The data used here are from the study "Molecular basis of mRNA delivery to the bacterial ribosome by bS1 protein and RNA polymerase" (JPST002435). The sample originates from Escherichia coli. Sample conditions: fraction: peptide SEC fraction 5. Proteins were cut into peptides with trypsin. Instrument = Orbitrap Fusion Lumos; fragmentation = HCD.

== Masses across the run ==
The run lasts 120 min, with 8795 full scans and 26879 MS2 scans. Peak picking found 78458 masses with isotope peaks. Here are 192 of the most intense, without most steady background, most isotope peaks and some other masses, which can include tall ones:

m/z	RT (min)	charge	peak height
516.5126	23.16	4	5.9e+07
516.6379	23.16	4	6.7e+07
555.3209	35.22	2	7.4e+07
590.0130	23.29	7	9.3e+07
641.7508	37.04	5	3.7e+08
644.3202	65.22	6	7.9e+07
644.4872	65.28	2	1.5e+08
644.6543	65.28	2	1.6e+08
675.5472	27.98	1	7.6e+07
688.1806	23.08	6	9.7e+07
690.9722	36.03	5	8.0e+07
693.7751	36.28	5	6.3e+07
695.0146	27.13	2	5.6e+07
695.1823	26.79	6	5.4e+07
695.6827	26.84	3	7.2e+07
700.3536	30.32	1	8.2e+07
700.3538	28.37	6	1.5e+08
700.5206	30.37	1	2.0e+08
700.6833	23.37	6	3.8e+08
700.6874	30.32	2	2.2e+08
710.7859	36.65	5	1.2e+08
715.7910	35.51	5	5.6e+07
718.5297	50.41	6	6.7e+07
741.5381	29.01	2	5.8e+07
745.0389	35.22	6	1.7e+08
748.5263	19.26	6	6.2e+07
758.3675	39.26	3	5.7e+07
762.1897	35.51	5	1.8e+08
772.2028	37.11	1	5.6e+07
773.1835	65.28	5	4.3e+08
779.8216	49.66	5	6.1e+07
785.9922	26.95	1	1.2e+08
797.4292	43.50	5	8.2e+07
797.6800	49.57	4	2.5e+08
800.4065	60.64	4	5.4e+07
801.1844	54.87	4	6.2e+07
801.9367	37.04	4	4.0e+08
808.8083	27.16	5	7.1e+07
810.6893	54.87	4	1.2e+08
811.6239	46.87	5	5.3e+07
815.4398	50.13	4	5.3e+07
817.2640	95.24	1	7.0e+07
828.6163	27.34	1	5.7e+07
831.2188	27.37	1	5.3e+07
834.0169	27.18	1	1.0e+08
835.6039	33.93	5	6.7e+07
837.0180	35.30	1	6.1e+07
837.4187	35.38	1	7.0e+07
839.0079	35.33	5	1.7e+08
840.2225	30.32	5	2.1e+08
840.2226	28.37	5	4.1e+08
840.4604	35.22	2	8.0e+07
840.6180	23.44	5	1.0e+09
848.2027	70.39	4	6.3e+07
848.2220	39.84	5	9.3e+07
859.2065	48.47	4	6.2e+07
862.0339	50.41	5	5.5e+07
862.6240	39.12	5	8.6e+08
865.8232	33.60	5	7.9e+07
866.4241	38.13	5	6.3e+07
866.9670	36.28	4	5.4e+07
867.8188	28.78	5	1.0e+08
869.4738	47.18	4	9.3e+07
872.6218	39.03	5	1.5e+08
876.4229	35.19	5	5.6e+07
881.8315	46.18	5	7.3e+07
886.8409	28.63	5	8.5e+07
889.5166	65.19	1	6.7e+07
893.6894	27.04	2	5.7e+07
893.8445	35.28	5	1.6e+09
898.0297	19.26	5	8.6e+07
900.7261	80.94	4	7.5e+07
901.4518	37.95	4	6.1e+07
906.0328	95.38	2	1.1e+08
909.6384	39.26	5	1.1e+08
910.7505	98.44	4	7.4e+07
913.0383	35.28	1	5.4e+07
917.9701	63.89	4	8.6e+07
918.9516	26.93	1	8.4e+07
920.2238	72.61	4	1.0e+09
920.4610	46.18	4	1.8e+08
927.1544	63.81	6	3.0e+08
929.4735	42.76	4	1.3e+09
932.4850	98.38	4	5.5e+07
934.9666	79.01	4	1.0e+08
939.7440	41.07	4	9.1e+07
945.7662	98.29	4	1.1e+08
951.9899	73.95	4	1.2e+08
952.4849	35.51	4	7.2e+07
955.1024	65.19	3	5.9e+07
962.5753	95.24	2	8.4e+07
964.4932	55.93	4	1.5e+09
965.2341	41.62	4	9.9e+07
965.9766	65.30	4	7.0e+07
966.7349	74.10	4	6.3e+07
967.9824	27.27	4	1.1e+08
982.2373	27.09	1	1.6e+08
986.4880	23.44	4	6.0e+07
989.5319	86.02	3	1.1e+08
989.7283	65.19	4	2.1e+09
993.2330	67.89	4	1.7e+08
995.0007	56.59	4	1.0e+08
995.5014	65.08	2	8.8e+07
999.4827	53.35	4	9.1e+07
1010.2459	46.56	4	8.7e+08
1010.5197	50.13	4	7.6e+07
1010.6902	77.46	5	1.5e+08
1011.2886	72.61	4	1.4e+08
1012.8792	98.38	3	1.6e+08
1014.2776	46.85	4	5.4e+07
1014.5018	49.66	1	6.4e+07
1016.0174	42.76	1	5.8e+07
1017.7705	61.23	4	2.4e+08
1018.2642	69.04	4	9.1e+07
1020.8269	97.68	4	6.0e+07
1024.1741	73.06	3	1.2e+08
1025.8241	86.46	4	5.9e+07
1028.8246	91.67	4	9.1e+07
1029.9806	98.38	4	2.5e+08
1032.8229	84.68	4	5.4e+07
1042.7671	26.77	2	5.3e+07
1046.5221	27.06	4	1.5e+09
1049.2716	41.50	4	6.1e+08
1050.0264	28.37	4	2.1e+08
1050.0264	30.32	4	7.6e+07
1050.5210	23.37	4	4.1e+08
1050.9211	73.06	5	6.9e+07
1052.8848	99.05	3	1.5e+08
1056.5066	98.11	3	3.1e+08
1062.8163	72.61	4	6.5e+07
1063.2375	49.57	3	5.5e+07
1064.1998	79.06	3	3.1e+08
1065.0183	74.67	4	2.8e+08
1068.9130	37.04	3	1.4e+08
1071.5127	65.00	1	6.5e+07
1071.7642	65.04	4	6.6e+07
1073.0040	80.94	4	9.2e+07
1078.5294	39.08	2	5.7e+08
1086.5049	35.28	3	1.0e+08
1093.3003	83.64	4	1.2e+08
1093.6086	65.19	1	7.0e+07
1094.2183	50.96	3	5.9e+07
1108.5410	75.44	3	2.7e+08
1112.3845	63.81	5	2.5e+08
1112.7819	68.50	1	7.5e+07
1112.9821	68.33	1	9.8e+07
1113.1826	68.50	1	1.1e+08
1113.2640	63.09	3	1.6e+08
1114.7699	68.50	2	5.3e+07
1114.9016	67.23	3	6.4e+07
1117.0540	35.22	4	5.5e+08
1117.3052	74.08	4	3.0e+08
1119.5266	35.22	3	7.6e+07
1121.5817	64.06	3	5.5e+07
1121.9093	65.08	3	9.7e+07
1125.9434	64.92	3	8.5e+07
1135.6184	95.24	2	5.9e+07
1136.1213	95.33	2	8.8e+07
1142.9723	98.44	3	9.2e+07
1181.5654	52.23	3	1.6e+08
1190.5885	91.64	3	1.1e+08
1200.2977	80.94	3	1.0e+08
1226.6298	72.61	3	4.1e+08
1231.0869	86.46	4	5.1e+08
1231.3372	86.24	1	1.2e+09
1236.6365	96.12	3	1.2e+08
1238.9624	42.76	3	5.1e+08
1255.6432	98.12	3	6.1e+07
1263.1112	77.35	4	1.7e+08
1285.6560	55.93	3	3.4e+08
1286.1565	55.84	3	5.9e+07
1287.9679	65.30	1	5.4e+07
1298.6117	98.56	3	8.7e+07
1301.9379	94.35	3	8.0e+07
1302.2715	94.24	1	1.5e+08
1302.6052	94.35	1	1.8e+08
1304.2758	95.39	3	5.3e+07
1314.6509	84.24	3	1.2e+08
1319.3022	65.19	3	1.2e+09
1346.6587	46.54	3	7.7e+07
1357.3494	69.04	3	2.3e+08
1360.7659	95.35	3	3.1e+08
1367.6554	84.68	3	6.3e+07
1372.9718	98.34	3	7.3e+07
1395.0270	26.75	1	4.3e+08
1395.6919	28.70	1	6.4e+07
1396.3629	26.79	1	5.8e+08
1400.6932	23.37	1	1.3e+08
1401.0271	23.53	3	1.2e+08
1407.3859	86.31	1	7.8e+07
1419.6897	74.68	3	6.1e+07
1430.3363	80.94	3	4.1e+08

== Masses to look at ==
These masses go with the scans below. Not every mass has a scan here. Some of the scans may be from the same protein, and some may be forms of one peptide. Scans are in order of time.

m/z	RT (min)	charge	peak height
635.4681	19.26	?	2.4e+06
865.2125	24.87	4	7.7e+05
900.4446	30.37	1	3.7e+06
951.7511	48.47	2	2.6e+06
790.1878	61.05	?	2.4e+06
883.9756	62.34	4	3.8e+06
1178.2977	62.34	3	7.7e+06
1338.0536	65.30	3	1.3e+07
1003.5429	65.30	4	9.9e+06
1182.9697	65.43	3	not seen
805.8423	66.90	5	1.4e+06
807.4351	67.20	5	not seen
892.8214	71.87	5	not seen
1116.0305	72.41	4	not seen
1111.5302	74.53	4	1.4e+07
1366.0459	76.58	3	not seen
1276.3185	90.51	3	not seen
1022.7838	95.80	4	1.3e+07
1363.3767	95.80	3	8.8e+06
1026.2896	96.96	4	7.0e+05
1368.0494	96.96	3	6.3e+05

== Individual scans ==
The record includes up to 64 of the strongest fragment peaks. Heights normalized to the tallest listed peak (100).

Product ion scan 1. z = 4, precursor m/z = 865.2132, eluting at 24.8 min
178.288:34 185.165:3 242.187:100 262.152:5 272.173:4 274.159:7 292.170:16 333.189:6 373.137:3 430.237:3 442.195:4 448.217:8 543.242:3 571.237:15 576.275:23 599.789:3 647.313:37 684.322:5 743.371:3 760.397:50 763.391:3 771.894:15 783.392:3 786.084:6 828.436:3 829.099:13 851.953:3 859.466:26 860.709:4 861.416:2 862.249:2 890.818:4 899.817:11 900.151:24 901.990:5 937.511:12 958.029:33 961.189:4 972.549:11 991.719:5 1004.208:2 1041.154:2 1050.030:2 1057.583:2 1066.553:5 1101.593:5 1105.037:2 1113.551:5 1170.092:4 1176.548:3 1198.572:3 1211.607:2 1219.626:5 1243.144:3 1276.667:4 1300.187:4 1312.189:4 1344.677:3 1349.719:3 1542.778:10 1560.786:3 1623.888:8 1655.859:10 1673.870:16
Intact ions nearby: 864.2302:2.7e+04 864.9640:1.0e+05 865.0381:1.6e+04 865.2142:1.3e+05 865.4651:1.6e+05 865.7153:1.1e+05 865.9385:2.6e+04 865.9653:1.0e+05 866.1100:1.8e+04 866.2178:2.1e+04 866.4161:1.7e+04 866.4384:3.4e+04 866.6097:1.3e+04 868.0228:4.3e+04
Call: FGKSGFINKE(+14.02)GTRPAVVIPTNEELVIAQDASR
Match confidence: 20%
Not ruled out: FGKSGFINKEGTR(+14.02)PAVVIPTNEELVIAQDASR (10%)
The peaks do not settle the modification site.
Source protein: Acetate kinase (ackA, P0A6A5), if the peptide is right
Matched peaks under the best match:
- y2, 262.152
- y4, 448.217
- y5, 576.275
- y6, 647.313
- y7, 760.397
- y8, 859.466
- y8²⁺, 430.237
- y9, 972.549
- y10, 1101.593
- y12, 1344.677
- y14, 1542.778
- y14²⁺, 771.894
- y15, 1655.859
- y15²⁺, 828.436
- b3, 333.189
- b17²⁺, 901.990
- b20²⁺, 1057.583
- b24²⁺, 1300.187
- b25²⁺, 1349.719
- b25³⁺, 900.151
- b28³⁺, 1004.208
- y7-NH3, 743.371
- prec-H2O⁴⁺, 860.709
- int. NEE, 373.137
- int. PTNE, 442.195
- int. PTNEE, 571.237
- int. PTNEEL, 684.322

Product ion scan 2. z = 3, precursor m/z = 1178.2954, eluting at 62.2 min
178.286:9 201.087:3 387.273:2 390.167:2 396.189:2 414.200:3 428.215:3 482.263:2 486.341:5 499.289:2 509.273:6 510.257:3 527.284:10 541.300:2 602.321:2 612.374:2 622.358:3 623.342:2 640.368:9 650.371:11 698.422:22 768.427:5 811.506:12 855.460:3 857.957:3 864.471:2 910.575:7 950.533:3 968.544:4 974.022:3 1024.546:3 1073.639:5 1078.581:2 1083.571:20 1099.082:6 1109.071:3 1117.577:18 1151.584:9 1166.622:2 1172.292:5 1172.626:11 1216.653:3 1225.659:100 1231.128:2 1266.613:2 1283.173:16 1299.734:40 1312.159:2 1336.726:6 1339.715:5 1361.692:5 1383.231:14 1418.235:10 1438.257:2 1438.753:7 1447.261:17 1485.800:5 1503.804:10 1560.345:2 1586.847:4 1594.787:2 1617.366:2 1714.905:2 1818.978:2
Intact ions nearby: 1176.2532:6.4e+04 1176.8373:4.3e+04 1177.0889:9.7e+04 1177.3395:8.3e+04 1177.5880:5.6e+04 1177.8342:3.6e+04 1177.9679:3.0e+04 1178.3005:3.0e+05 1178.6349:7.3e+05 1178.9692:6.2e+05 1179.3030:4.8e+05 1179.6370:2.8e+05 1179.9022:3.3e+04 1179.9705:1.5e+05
Call: EAVNLIQSLDPRPGQSIQTGEPEYVIPDVLVR
Match confidence: 99%
Source protein: RNA polymerase sigma-54 factor (rpoN, P24255)
Matched peaks:
- y3, 387.273
- y4, 486.341
- y6, 698.422
- y7, 811.506
- y8, 910.575
- y9, 1073.639
- y11, 1299.734
- y11²⁺, 650.371
- y13, 1485.800
- y14, 1586.847
- y15, 1714.905
- y15²⁺, 857.957
- y20²⁺, 1099.082
- y22²⁺, 1225.659
- y23²⁺, 1283.173
- y24²⁺, 1339.715
- y25²⁺, 1383.231
- y26²⁺, 1447.261
- y27²⁺, 1503.804
- y28²⁺, 1560.345
- y29²⁺, 1617.366
- y29³⁺, 1078.581
- b2, 201.087
- b4, 414.200
- b5, 527.284
- b6, 640.368
- b7, 768.427
- b8, 855.460
- b9, 968.544
- b10, 1083.571
- b12, 1336.726
- b17, 1818.978
- b18²⁺, 974.022
- b19²⁺, 1024.546
- b21²⁺, 1117.577
- b24²⁺, 1312.159
- b25²⁺, 1361.692
- b26²⁺, 1418.235
- y22-H2O²⁺, 1216.653
- y26-H2O²⁺, 1438.257
- y26-NH3²⁺, 1438.753
- b4-H2O, 396.189
- b5-H2O, 509.273
- b5-NH3, 510.257
- b6-H2O, 622.358
- b6-NH3, 623.342
- b9-H2O, 950.533
- b21-NH3²⁺, 1109.071
- a5, 499.289
- a6, 612.374
- prec-H2O³⁺, 1172.292
- prec-NH3³⁺, 1172.626
- int. PEY, 390.167
- int. PEYVI, 602.321

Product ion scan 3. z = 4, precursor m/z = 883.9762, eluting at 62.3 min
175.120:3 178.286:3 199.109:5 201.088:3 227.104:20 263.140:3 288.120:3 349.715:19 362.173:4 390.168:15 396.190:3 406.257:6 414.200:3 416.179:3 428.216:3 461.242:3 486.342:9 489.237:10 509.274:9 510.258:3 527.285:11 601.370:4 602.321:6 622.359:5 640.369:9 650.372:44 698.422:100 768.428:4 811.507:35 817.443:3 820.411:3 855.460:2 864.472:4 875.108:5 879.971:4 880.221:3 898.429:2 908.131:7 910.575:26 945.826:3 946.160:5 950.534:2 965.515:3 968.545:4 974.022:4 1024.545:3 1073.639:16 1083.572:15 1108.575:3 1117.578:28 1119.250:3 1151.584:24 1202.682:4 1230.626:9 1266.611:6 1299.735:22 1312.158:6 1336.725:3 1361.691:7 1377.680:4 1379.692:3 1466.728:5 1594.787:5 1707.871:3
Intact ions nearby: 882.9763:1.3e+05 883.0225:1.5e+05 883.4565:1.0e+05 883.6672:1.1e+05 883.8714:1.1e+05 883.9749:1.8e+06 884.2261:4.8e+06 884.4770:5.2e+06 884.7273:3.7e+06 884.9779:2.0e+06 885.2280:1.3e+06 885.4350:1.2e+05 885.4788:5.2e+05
The same neutral mass as scan 2, at another charge and at about the same time. Recurring here: scan 2's b25²⁺, y4, y6, y7, y8, y9, y11 and y11²⁺.
Call: EAVNLIQSLDPRPGQSIQTGEPEYVIPDVLVR
Match confidence: 99%
Source protein: RNA polymerase sigma-54 factor (rpoN, P24255)
Matched peaks:
- y1, 175.120
- y4, 486.342
- y5, 601.370
- y6, 698.422
- y6²⁺, 349.715
- y7, 811.507
- y7²⁺, 406.257
- y8, 910.575
- y9, 1073.639
- y10, 1202.682
- y11, 1299.735
- y11²⁺, 650.372
- y22³⁺, 817.443
- b2, 201.088
- b4, 414.200
- b5, 527.285
- b6, 640.369
- b7, 768.428
- b8, 855.460
- b9, 968.545
- b10, 1083.572
- b12, 1336.725
- b18²⁺, 974.022
- b19²⁺, 1024.545
- b21²⁺, 1117.578
- b23²⁺, 1230.626
- b24²⁺, 1312.158
- b25²⁺, 1361.691
- b4-H2O, 396.190
- b5-H2O, 509.274
- b5-NH3, 510.258
- b6-H2O, 622.359
- b9-H2O, 950.534
- b18-NH3²⁺, 965.515
- b21-H2O²⁺, 1108.575
- int. EP-CO, 199.109
- int. EP, 227.104
- int. YV, 263.140
- int. TGE, 288.120
- int. PEY, 390.168
- int. QTGE, 416.179
- int. PEYV, 489.237
- int. PEYVI, 602.321

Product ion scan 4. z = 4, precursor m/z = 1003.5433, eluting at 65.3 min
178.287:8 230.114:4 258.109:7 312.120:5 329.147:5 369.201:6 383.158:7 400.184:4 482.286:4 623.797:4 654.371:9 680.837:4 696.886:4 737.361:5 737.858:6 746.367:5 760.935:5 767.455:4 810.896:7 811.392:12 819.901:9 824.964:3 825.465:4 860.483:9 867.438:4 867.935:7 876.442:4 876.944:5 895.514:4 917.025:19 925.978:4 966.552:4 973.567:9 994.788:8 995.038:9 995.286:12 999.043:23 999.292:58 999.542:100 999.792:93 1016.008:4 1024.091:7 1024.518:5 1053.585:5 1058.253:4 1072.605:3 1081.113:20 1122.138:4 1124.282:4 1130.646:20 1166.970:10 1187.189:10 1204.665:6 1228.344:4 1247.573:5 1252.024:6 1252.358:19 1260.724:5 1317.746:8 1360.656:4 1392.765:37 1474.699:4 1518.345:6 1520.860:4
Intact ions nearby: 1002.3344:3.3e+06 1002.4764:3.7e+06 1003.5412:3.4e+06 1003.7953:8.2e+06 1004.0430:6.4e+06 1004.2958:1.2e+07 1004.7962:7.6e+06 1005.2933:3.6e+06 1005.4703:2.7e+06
Call: QEAALGAGAAHSEALNFIVNTILAQKPELSAQLTAIGHR
Match confidence: 99%
Source protein: Acetate kinase (ackA, P0A6A5)
Matched peaks:
- y3, 369.201
- y4, 482.286
- y6, 654.371
- y7, 767.455
- y8, 895.514
- y9, 966.552
- y10, 1053.585
- y13, 1392.765
- y13²⁺, 696.886
- y14, 1520.860
- y14²⁺, 760.935
- y15²⁺, 824.964
- y16²⁺, 860.483
- y17²⁺, 917.025
- y18²⁺, 973.567
- y19²⁺, 1024.091
- y20²⁺, 1081.113
- y21²⁺, 1130.646
- y22²⁺, 1187.189
- y23²⁺, 1260.724
- y24²⁺, 1317.746
- y32³⁺, 1124.282
- y34³⁺, 1166.970
- y35³⁺, 1204.665
- y36³⁺, 1228.344
- y37³⁺, 1252.024
- b2, 258.109
- b3, 329.147
- b4, 400.184
- b16²⁺, 746.367
- b17²⁺, 819.901
- b18²⁺, 876.442
- b19²⁺, 925.978
- y20-NH3²⁺, 1072.605
- y21-NH3²⁺, 1122.138
- b3-NH3, 312.120
- b4-NH3, 383.158
- b14-NH3, 1247.573
- b14-H2O²⁺, 623.797
- b15-NH3, 1360.656
- b15-NH3²⁺, 680.837
- b16-NH3, 1474.699
- b16-H2O²⁺, 737.361
- b16-NH3²⁺, 737.858
- b17-H2O²⁺, 810.896
- b17-NH3²⁺, 811.392
- b18-H2O²⁺, 867.438
- b18-NH3²⁺, 867.935
- b21-H2O²⁺, 1024.518
- a2, 230.114
- prec-H2O⁴⁺, 999.043
- prec-NH3⁴⁺, 999.292
- y15²⁺ M+1, 825.465
- b18²⁺ M+1, 876.944
- prec-NH3⁴⁺ M+1, 999.542
- prec-NH3⁴⁺ M+2, 999.792
- y37³⁺ M+1, 1252.358

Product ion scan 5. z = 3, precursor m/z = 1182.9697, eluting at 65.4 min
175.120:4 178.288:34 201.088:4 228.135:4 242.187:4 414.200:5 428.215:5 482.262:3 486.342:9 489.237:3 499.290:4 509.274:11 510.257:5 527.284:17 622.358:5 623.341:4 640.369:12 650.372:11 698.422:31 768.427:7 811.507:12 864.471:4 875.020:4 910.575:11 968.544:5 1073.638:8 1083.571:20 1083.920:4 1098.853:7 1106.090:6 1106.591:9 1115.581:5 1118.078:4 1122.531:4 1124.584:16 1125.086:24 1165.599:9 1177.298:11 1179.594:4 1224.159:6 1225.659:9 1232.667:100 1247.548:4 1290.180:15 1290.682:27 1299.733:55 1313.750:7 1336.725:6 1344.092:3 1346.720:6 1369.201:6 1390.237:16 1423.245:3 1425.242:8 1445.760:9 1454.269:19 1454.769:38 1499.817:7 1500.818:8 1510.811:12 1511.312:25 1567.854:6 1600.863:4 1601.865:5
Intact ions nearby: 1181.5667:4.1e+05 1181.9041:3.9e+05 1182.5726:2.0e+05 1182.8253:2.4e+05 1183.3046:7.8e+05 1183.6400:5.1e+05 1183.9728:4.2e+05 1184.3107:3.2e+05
Relative to scan 3, the neutral mass is about 14.01 Da heavier. Recurring here: scan 3's y1, y4, y6, y7, y8, y9, y11 and y11²⁺. Moved by the same mass, divided by the ion's charge: that scan's b21²⁺ to 1124.584.
Call: EAVNLIQSLDPRPGQSIQTGE(+14.02)PEYVIPDVLVR
Match confidence: 85%
Source protein: RNA polymerase sigma-54 factor (rpoN, P24255)
Matched peaks:
- y1, 175.120
- y4, 486.342
- y6, 698.422
- y7, 811.507
- y8, 910.575
- y9, 1073.638
- y11, 1299.733
- y11²⁺, 650.372
- y13, 1499.817
- y14, 1600.863
- y20²⁺, 1106.090
- y22²⁺, 1232.667
- y23²⁺, 1290.180
- y24²⁺, 1346.720
- y25²⁺, 1390.237
- y26²⁺, 1454.269
- y27²⁺, 1510.811
- b2, 201.088
- b4, 414.200
- b5, 527.284
- b6, 640.369
- b7, 768.427
- b9, 968.544
- b10, 1083.571
- b12, 1336.725
- b21²⁺, 1124.584
- b26²⁺, 1425.242
- y22-NH3²⁺, 1224.159
- y26-NH3²⁺, 1445.760
- b5-H2O, 509.274
- b5-NH3, 510.257
- b6-H2O, 622.358
- b6-NH3, 623.341
- b21-H2O²⁺, 1115.581
- a5, 499.290
- prec-NH3³⁺, 1177.298
- int. NL, 228.135
- int. PEYV, 489.237
- y20²⁺ M+1, 1106.591
- b21²⁺ M+1, 1125.086
- y23²⁺ M+1, 1290.682
- y26²⁺ M+1, 1454.769
- y13 M+1, 1500.818
- y27²⁺ M+1, 1511.312
- y14 M+1, 1601.865

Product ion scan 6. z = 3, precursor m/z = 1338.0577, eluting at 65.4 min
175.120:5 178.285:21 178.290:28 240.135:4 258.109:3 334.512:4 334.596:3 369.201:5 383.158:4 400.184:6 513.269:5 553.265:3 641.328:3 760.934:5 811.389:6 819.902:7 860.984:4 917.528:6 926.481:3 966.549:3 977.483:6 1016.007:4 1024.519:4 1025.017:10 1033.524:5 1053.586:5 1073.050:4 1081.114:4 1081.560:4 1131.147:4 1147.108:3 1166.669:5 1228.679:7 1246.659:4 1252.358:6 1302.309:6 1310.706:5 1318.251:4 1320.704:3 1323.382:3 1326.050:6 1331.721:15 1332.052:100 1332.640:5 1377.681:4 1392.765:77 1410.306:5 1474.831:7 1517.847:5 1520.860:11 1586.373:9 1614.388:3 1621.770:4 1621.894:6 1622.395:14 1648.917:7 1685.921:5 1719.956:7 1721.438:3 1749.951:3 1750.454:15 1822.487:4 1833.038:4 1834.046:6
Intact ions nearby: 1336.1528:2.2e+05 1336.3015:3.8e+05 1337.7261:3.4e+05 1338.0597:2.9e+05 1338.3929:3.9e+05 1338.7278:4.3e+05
Call: QEAALGAGAAHSEALNFIVNTILAQKPELSAQLTAIGHR as its M+1 isotope
Match confidence: 90%
Source protein: Acetate kinase (ackA, P0A6A5)
Matched peaks:
- y1, 175.120
- y3, 369.201
- y9, 966.549
- y10, 1053.586
- y11, 1166.669
- y13, 1392.765
- y14, 1520.860
- y14²⁺, 760.934
- y15, 1648.917
- y16, 1719.956
- y17, 1833.038
- y20²⁺, 1081.114
- y28²⁺, 1517.847
- y29²⁺, 1586.373
- y30²⁺, 1621.894
- y32²⁺, 1685.921
- y33²⁺, 1721.438
- y34²⁺, 1749.951
- b2, 258.109
- b4, 400.184
- b5, 513.269
- b7, 641.328
- b11, 977.483
- b15, 1377.681
- b17²⁺, 819.902
- b21²⁺, 1033.524
- b4-NH3, 383.158
- b6-NH3, 553.265
- b17-NH3, 1621.770
- b17-NH3²⁺, 811.389
- b21-H2O²⁺, 1024.519
- b21-NH3²⁺, 1025.017
- b22-NH3²⁺, 1081.560
- prec-H2O³⁺, 1331.721
- prec-NH3³⁺, 1332.052
- y30²⁺ M+1, 1622.395
- y34²⁺ M+1, 1750.454
- y17 M+1, 1834.046

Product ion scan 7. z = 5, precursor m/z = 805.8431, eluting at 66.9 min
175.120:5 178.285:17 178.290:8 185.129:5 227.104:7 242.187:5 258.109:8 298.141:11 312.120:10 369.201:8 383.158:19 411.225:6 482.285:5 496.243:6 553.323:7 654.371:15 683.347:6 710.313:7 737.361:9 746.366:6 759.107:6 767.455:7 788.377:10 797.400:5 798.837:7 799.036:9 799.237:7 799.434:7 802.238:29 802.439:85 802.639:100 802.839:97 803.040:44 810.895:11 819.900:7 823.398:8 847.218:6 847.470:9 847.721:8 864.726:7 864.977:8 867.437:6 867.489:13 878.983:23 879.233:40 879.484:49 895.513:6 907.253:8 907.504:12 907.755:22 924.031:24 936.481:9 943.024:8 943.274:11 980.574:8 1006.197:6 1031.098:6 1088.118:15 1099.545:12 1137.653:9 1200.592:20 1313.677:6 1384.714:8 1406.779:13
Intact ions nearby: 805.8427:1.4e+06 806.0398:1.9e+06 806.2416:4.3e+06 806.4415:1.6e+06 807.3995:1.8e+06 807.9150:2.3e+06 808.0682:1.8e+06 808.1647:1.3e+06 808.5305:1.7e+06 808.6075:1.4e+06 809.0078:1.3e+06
Call: QEAALGAGAAHSEALNFIVNTILAQKPE(+14.02)LSAQLTAIGHR
Match confidence: 35%
Source protein: Acetate kinase (ackA, P0A6A5), if the peptide is right
Matched peaks:
- y1, 175.120
- y3, 369.201
- y4, 482.285
- y5, 553.323
- y6, 654.371
- y7, 767.455
- y8, 895.513
- y13, 1406.779
- y16²⁺, 867.489
- y17²⁺, 924.031
- y18²⁺, 980.574
- y19²⁺, 1031.098
- y20²⁺, 1088.118
- y21²⁺, 1137.653
- b2, 258.109
- b16²⁺, 746.366
- b17²⁺, 819.900
- b3-NH3, 312.120
- b4-NH3, 383.158
- b5-NH3, 496.243
- b10-NH3, 823.398
- b16-H2O²⁺, 737.361
- b17-H2O²⁺, 810.895
- b18-H2O²⁺, 867.437
- prec-H2O⁵⁺, 802.238
- prec-NH3⁵⁺, 802.439
- prec-NH3⁵⁺ M+1, 802.639
- prec-NH3⁵⁺ M+2, 802.839
- prec-NH3⁵⁺ M+3, 803.040

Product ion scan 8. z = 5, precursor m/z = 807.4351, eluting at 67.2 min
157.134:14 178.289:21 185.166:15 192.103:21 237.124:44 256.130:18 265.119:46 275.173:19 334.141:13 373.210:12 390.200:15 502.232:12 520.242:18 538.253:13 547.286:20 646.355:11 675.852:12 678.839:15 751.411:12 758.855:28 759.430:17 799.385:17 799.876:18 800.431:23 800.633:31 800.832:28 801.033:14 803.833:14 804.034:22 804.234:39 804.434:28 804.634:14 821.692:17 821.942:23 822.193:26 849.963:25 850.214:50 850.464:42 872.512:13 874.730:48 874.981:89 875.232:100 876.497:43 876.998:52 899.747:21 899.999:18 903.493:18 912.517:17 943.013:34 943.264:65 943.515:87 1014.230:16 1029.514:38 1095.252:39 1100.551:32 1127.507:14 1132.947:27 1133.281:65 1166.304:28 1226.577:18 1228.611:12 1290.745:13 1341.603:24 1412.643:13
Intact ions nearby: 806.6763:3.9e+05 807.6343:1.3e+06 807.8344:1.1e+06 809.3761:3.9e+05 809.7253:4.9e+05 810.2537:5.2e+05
Call: YTSSVVIDESVIQGIKDAASFAPLHNPAHLIGIEEALK
Match confidence: 60%
Source protein: Acetate kinase (ackA, P0A6A5), if the peptide is right
Matched peaks:
- y7, 759.430
- y8, 872.512
- y12, 1290.745
- y16²⁺, 876.497
- y31³⁺, 1095.252
- y32³⁺, 1132.947
- b2, 265.119
- b5, 538.253
- b3-H2O, 334.141
- b5-H2O, 520.242
- a2, 237.124
- prec-H2O⁵⁺, 803.833
- prec-NH3⁵⁺, 804.034
- prec-NH3⁵⁺ M+1, 804.234
- prec-NH3⁵⁺ M+2, 804.434
- prec-NH3⁵⁺ M+3, 804.634
- y16²⁺ M+1, 876.998
- y32³⁺ M+1, 1133.281

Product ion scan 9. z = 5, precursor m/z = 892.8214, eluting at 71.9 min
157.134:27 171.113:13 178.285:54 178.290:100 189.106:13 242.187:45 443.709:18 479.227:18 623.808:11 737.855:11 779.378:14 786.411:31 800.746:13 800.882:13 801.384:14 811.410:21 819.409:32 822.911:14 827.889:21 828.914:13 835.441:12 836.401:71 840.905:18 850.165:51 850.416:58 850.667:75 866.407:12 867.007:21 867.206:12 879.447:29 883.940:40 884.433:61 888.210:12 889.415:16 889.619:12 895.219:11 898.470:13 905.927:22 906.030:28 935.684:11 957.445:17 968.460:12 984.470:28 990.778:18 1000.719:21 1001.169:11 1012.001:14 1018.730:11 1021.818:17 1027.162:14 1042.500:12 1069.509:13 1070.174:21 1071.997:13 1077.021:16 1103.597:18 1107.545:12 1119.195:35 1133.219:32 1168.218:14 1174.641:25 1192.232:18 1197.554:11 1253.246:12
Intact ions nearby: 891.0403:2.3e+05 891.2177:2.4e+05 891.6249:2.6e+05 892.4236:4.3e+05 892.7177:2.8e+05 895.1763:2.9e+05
Call: C(+57.02)IVEQQQAFFEQGEEYMKPMVLADIAQAVEM(+15.99)HESTISR as its M+1 isotope
Match confidence: 45%
Not ruled out: C(+57.02)IVEQQQAFFEQ(+0.98)GEEYMKPMVLADIAQAVEM(+15.99)HESTISR (10%)
The extra dalton could be deamidation or an isotope peak.
Source protein: RNA polymerase sigma-54 factor (rpoN, P24255), if the peptide is right
Matched peaks under the best match:
- y13²⁺, 737.855
- y20²⁺, 1107.545
- y23³⁺, 879.447
- y26³⁺, 984.470
- y27³⁺, 1027.162
- y28³⁺, 1070.174
- y29³⁺, 1119.195
- y30³⁺, 1168.218
- b8, 957.445
- y7-H2O, 811.410

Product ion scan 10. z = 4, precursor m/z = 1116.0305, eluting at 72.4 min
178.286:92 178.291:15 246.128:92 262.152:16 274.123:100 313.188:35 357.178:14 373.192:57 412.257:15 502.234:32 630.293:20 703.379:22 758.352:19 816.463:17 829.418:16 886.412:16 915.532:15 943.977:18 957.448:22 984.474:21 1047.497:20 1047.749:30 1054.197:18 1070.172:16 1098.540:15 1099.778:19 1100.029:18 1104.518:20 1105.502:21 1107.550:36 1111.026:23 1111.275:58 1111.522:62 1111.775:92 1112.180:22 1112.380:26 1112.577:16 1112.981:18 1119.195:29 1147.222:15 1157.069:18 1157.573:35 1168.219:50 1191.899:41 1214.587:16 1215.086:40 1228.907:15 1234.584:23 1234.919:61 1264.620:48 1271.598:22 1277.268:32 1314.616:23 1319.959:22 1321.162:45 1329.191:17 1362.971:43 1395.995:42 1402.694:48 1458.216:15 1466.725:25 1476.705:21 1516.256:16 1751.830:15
Call: C(+57.02)IVEQQQAFFEQGEEYMKPMVLADIAQAVEM(+15.99)HESTISR as its M+2 isotope
Match confidence: 90%
Source protein: RNA polymerase sigma-54 factor (rpoN, P24255)
Matched peaks:
- y2, 262.152
- y7, 829.418
- y9, 1105.502
- y17²⁺, 943.977
- y20²⁺, 1107.550
- y26³⁺, 984.474
- y28³⁺, 1070.172
- y29³⁺, 1119.195
- y30²⁺, 1751.830
- y30³⁺, 1168.219
- y31³⁺, 1191.899
- y32³⁺, 1234.584
- y33³⁺, 1277.268
- y34³⁺, 1319.959
- y35³⁺, 1362.971
- y36³⁺, 1395.995
- b2, 274.123
- b3, 373.192
- b4, 502.234
- b5, 630.293
- b6, 758.352
- b7, 886.412
- b8, 957.448
- b9, 1104.518
- y20-H2O²⁺, 1098.540
- a2, 246.128
- prec-H2O⁴⁺, 1111.026
- prec-NH3⁴⁺, 1111.275
- int. IAQ, 313.188
- int. VEQ, 357.178
- prec-NH3⁴⁺ M+1, 1111.522
- prec-NH3⁴⁺ M+2, 1111.775
- y32³⁺ M+1, 1234.919

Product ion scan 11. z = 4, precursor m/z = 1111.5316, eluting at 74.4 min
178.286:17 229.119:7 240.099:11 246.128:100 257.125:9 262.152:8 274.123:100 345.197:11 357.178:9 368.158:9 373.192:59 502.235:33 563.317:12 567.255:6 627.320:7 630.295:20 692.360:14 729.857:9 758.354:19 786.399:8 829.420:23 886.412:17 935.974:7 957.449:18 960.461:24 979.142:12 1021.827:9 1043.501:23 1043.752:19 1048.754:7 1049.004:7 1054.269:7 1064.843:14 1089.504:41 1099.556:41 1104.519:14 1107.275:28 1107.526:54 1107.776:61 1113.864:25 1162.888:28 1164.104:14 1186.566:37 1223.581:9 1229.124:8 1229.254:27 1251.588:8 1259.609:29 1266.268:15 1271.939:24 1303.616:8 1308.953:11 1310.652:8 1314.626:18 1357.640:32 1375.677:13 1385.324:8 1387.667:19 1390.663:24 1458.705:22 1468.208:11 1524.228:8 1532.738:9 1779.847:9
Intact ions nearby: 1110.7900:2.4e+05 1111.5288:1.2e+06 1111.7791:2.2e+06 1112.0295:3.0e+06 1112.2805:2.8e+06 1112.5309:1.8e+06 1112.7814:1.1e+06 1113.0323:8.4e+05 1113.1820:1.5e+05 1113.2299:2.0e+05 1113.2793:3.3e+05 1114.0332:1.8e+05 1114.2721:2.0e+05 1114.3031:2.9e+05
Call: C(+57.02)IVEQQQAFFEQGEEYMKPMVLADIAQAVEMHESTISR
Match confidence: 99%
Source protein: RNA polymerase sigma-54 factor (rpoN, P24255)
Matched peaks:
- y2, 262.152
- y5, 563.317
- y6, 692.360
- y7, 829.420
- y8, 960.461
- y9, 1089.504
- y11, 1259.609
- y12, 1387.667
- y13, 1458.705
- y13²⁺, 729.857
- y14²⁺, 786.399
- y17²⁺, 935.974
- y20²⁺, 1099.556
- y22²⁺, 1229.124
- y23²⁺, 1310.652
- y26²⁺, 1468.208
- y26³⁺, 979.142
- y27³⁺, 1021.827
- y28³⁺, 1064.843
- y29³⁺, 1113.864
- y30³⁺, 1162.888
- y31³⁺, 1186.566
- y32³⁺, 1229.254
- y33³⁺, 1271.939
- y34³⁺, 1314.626
- y35³⁺, 1357.640
- y36³⁺, 1390.663
- b2, 274.123
- b3, 373.192
- b4, 502.235
- b5, 630.295
- b6, 758.354
- b7, 886.412
- b8, 957.449
- b9, 1104.519
- b10, 1251.588
- a2, 246.128
- a3, 345.197
- prec-NH3⁴⁺, 1107.275
- int. VE, 229.119
- int. QQ, 257.125
- int. VEQ, 357.178
- int. PMVLAD, 627.320
- prec-NH3⁴⁺ M+1, 1107.526
- prec-NH3⁴⁺ M+2, 1107.776

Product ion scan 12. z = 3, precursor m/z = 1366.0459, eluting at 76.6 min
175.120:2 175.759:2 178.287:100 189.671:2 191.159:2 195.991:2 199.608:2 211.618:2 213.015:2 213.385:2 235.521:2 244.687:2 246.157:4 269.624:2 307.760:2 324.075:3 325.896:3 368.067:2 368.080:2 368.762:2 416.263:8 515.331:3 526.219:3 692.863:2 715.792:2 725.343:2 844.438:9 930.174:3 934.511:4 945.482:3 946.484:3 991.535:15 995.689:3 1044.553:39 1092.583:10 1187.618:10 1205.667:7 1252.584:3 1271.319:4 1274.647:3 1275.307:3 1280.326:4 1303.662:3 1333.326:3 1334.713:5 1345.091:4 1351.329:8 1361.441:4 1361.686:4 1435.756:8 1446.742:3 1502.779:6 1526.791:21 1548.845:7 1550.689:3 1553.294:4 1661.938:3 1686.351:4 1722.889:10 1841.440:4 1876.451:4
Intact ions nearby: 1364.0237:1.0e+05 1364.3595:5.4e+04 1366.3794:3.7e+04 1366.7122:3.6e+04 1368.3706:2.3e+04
Call: LRC(+57.02)DTVVTVPGYFTLPENSEGVILTEITGGQYAVAVAR
Match confidence: 90%
Source protein: DNA gyrase inhibitor (sbmC, P33012)
Matched peaks:
- y1, 175.120
- y2, 246.157
- y4, 416.263
- y5, 515.331
- y9, 934.511
- y10, 991.535
- y11, 1092.583
- y12, 1205.667
- y13, 1334.713
- y14, 1435.756
- y15, 1548.845
- y16, 1661.938
- y23²⁺, 1187.618
- y29²⁺, 1526.791
- b7, 844.438
- b8, 945.482
- b9, 1044.553
- b12, 1361.686
- b15, 1722.889
- b23²⁺, 1274.647
- b27²⁺, 1502.779
- b28²⁺, 1553.294
- b35²⁺, 1876.451
- b8 M+1, 946.484

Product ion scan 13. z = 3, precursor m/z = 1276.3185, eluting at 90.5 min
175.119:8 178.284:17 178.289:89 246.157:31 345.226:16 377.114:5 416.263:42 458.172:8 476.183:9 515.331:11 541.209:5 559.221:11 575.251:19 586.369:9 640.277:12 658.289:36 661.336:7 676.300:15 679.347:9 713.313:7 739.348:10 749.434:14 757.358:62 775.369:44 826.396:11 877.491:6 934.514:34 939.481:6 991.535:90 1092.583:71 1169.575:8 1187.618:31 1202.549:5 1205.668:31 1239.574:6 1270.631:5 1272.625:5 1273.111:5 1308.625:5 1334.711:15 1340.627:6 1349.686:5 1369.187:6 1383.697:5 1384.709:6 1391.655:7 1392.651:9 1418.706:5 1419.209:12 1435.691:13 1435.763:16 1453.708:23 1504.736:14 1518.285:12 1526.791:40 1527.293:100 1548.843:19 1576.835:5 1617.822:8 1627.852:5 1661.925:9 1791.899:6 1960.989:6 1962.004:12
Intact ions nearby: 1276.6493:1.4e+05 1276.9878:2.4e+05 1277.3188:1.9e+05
Against scan 12, the neutral mass is about 269.18 Da lighter. Recurring here: scan 12's y11, y12, y13, y14, y15, y16, y23²⁺ and y29²⁺. Moved by the same mass: that scan's b7 to 575.251 (b5 here), b8 to 676.300 (b6 here), b9 to 775.369 (b7 here), b15 to 1453.708 (b13 here).
Call: C(+57.02)DTVVTVPGYFTLPENSEGVILTEITGGQYAVAVAR
Match confidence: 99%
Source protein: DNA gyrase inhibitor (sbmC, P33012)
Matched peaks:
- y1, 175.119
- y2, 246.157
- y3, 345.226
- y4, 416.263
- y5, 515.331
- y6, 586.369
- y7, 749.434
- y8, 877.491
- y9, 934.514
- y10, 991.535
- y11, 1092.583
- y12, 1205.668
- y13, 1334.711
- y14, 1435.763
- y15, 1548.843
- y16, 1661.925
- y23²⁺, 1187.618
- y29²⁺, 1526.791
- b3, 377.114
- b4, 476.183
- b5, 575.251
- b6, 676.300
- b7, 775.369
- b11, 1239.574
- b12, 1340.627
- b13, 1453.708
- y29-NH3²⁺, 1518.285
- b4-H2O, 458.172
- b6-H2O, 658.289
- b7-H2O, 757.358
- b13-H2O, 1435.691
- prec-NH3³⁺, 1270.631
- int. PGYFTL, 679.347
- y29²⁺ M+1, 1527.293

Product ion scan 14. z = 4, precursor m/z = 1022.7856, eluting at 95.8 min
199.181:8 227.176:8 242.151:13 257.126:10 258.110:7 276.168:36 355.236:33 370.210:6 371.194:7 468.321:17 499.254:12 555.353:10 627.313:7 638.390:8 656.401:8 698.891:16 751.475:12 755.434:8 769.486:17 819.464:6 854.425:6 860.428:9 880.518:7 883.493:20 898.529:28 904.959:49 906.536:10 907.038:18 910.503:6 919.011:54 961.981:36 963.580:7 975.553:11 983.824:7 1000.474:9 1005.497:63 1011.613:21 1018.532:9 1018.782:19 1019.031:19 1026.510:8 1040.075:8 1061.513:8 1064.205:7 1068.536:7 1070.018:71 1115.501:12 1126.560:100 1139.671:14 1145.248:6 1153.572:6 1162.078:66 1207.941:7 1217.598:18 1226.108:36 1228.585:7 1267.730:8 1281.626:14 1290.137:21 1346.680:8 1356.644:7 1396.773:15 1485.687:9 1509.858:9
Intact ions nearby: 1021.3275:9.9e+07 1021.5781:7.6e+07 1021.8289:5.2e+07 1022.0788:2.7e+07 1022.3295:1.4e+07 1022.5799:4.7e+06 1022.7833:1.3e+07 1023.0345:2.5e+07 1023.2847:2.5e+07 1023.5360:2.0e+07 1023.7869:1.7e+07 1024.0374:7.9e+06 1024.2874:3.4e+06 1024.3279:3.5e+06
Call: LLQLSTLELQQELQQALESNPLLEQIDTHEEIDTR
Match confidence: 99%
Source protein: RNA polymerase sigma-54 factor (rpoN, P24255)
Matched peaks:
- y2, 276.168
- y8, 1000.474
- y9, 1115.501
- y10, 1228.585
- y11, 1356.644
- y12, 1485.687
- y15²⁺, 904.959
- y16²⁺, 961.981
- y17²⁺, 1005.497
- y18²⁺, 1070.018
- y19²⁺, 1126.560
- y20²⁺, 1162.078
- y21²⁺, 1226.108
- y22²⁺, 1290.137
- y22³⁺, 860.428
- y23²⁺, 1346.680
- y25³⁺, 983.824
- y26³⁺, 1026.510
- y27³⁺, 1064.205
- b2, 227.176
- b3, 355.236
- b4, 468.321
- b5, 555.353
- b6, 656.401
- b7, 769.486
- b8, 898.529
- b9, 1011.613
- b10, 1139.671
- b11, 1267.730
- b12, 1396.773
- b13, 1509.858
- y18-NH3²⁺, 1061.513
- y20-NH3²⁺, 1153.572
- y21-NH3²⁺, 1217.598
- y22-NH3²⁺, 1281.626
- b6-H2O, 638.390
- b7-H2O, 751.475
- b8-H2O, 880.518
- a2, 199.181
- prec-NH3⁴⁺, 1018.532
- int. LQ, 242.151
- int. QQ, 257.126
- int. QE, 258.110
- int. LQQ, 370.210
- int. ELQ, 371.194
- int. ELQQ, 499.254
- prec-NH3⁴⁺ M+1, 1018.782
- prec-NH3⁴⁺ M+2, 1019.031

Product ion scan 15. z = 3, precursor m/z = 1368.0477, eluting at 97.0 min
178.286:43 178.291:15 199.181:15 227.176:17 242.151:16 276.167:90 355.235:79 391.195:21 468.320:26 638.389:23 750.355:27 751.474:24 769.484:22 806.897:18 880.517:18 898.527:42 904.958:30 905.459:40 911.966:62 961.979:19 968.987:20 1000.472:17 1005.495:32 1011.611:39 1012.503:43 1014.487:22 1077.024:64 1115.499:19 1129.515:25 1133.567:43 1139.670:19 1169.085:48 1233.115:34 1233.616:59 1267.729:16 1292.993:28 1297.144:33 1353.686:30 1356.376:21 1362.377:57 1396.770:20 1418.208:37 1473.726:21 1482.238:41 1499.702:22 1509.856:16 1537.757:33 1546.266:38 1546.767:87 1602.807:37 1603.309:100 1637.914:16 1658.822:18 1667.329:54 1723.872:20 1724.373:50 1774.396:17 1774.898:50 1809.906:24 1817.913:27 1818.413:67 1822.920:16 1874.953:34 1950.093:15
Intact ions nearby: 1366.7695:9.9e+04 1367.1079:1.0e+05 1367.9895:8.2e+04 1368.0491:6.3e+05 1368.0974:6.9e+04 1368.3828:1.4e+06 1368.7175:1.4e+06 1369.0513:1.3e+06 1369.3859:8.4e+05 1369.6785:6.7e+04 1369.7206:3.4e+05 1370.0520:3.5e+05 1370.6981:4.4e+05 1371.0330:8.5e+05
Call: LLQLSTLELQQELQQALESNPLLEQIDTHEE(+14.02)IDTR
Match confidence: 25%
Not ruled out: LLQLSTLELQQELQQALESNPLLEQIDTHE(+14.02)EIDTR (25%); LLQLSTLELQQELQQALESNPLLE(+14.02)QIDTHEEIDTR (25%); LLQLSTLELQQELQQALESNPLLEQID(+14.02)THEEIDTR (10%)
The peaks do not settle the modification site.
Source protein: RNA polymerase sigma-54 factor (rpoN, P24255)
Matched peaks under the best match:
- y2, 276.167
- y3, 391.195
- y8, 1014.487
- y9, 1129.515
- y12, 1499.702
- y12²⁺, 750.355
- y13²⁺, 806.897
- y15, 1822.920
- y15²⁺, 911.966
- y16²⁺, 968.987
- y17²⁺, 1012.503
- y18²⁺, 1077.024
- y19²⁺, 1133.567
- y20²⁺, 1169.085
- y21²⁺, 1233.115
- y22²⁺, 1297.144
- y23²⁺, 1353.686
- y24²⁺, 1418.208
- y25²⁺, 1482.238
- y26²⁺, 1546.266
- y27²⁺, 1602.807
- y28²⁺, 1667.329
- y29²⁺, 1723.872
- y30²⁺, 1774.396
- y31²⁺, 1817.913
- b2, 227.176
- b3, 355.235
- b4, 468.320
- b7, 769.484
- b8, 898.527
- b9, 1011.611
- b10, 1139.670
- b11, 1267.729
- b12, 1396.770
- b13, 1509.856
- b14, 1637.914
- b17, 1950.093
- y25-NH3²⁺, 1473.726
- y26-NH3²⁺, 1537.757
- y28-NH3²⁺, 1658.822
- b6-H2O, 638.389
- b7-H2O, 751.474
- b8-H2O, 880.517
- a2, 199.181
- prec-NH3³⁺, 1362.377
- int. LQ, 242.151
- y21²⁺ M+1, 1233.616
- y26²⁺ M+1, 1546.767
- y27²⁺ M+1, 1603.309
- y29²⁺ M+1, 1724.373
- y30²⁺ M+1, 1774.898
- y31²⁺ M+1, 1818.413

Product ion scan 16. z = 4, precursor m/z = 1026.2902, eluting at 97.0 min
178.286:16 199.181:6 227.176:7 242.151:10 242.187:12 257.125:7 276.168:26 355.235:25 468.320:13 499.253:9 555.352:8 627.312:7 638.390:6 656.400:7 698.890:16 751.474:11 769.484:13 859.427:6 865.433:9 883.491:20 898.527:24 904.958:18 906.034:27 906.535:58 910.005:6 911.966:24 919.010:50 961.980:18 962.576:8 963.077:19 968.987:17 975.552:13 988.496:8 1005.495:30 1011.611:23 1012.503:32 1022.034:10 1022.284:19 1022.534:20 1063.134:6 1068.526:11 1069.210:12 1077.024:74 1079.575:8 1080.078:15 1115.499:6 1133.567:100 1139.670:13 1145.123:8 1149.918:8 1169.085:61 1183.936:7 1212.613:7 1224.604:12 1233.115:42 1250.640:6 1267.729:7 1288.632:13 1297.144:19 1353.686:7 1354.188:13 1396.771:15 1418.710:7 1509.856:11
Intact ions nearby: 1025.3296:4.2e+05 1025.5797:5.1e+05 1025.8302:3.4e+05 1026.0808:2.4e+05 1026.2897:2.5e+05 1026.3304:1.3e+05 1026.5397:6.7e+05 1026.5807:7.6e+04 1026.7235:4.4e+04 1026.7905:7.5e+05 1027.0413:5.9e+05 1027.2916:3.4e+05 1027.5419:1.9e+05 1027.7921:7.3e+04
Call: LLQLSTLELQQELQQALE(+14.02)SNPLLEQIDTHEEIDTR
Match confidence: 40%
Not ruled out: LLQLSTLELQQELQQALESNPLLE(+14.02)QIDTHEEIDTR (40%)
The peaks do not settle the modification site.
Source protein: RNA polymerase sigma-54 factor (rpoN, P24255), if the peptide is right
Matched peaks under the best match:
- y2, 276.168
- y9, 1115.499
- y15²⁺, 904.958
- y16²⁺, 961.980
- y17²⁺, 1005.495
- y18²⁺, 1077.024
- y19²⁺, 1133.567
- y20²⁺, 1169.085
- y21²⁺, 1233.115
- y22²⁺, 1297.144
- y23²⁺, 1353.686
- y25³⁺, 988.496
- b2, 227.176
- b3, 355.235
- b4, 468.320
- b5, 555.352
- b6, 656.400
- b7, 769.484
- b8, 898.527
- b9, 1011.611
- b10, 1139.670
- b11, 1267.729
- b12, 1396.771
- b13, 1509.856
- y21-NH3²⁺, 1224.604
- y22-NH3²⁺, 1288.632
- b6-H2O, 638.390
- b7-H2O, 751.474
- a2, 199.181
- prec-NH3⁴⁺, 1022.034
- int. LQ, 242.151
- int. QQ, 257.125
- int. ELQQ, 499.253
- prec-NH3⁴⁺ M+1, 1022.284
- prec-NH3⁴⁺ M+2, 1022.534
- y23²⁺ M+1, 1354.188

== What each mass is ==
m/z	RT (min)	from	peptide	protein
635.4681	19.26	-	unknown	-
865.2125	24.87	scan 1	FGKSGFINKE(+14.02)GTRPAVVIPTNEELVIAQDASR (only a guess)	ackA, if the peptide is right
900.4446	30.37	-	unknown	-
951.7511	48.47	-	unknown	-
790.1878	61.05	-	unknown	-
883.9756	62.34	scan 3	EAVNLIQSLDPRPGQSIQTGEPEYVIPDVLVR	rpoN
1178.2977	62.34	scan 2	EAVNLIQSLDPRPGQSIQTGEPEYVIPDVLVR	rpoN
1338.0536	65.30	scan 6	QEAALGAGAAHSEALNFIVNTILAQKPELSAQLTAIGHR as its M+1 isotope	ackA
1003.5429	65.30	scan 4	QEAALGAGAAHSEALNFIVNTILAQKPELSAQLTAIGHR	ackA
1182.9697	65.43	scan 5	EAVNLIQSLDPRPGQSIQTGE(+14.02)PEYVIPDVLVR	rpoN
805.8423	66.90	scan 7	QEAALGAGAAHSEALNFIVNTILAQKPE(+14.02)LSAQLTAIGHR (only a guess)	ackA, if the peptide is right
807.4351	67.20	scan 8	YTSSVVIDESVIQGIKDAASFAPLHNPAHLIGIEEALK (uncertain)	ackA, if the peptide is right
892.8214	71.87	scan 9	C(+57.02)IVEQQQAFFEQGEEYMKPMVLADIAQAVEM(+15.99)HESTISR as its M+1 isotope (only a guess)	rpoN, if the peptide is right
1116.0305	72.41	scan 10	C(+57.02)IVEQQQAFFEQGEEYMKPMVLADIAQAVEM(+15.99)HESTISR as its M+2 isotope	rpoN
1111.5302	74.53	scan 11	C(+57.02)IVEQQQAFFEQGEEYMKPMVLADIAQAVEMHESTISR	rpoN
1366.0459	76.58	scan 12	LRC(+57.02)DTVVTVPGYFTLPENSEGVILTEITGGQYAVAVAR	sbmC
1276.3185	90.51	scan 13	C(+57.02)DTVVTVPGYFTLPENSEGVILTEITGGQYAVAVAR	sbmC
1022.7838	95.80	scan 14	LLQLSTLELQQELQQALESNPLLEQIDTHEEIDTR	rpoN
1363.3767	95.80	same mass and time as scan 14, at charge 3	LLQLSTLELQQELQQALESNPLLEQIDTHEEIDTR	rpoN
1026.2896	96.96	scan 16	LLQLSTLELQQELQQALE(+14.02)SNPLLEQIDTHEEIDTR (only a guess)	rpoN, if the peptide is right
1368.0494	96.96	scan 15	LLQLSTLELQQELQQALESNPLLEQIDTHEE(+14.02)IDTR (site uncertain)	rpoN

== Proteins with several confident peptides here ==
- Scans 2, 3, 5, 10, 11, 14 and 15: 3 peptides of RNA polymerase sigma-54 factor (rpoN, P24255). These scans cover residues 25-59, 248-279 and 346-383 of its 477 residues. Scans 9 and 16 may belong here too.
- Scans 12 and 13: 2 peptides of DNA gyrase inhibitor (sbmC, P33012). These scans cover residues 63-100 of its 157 residues.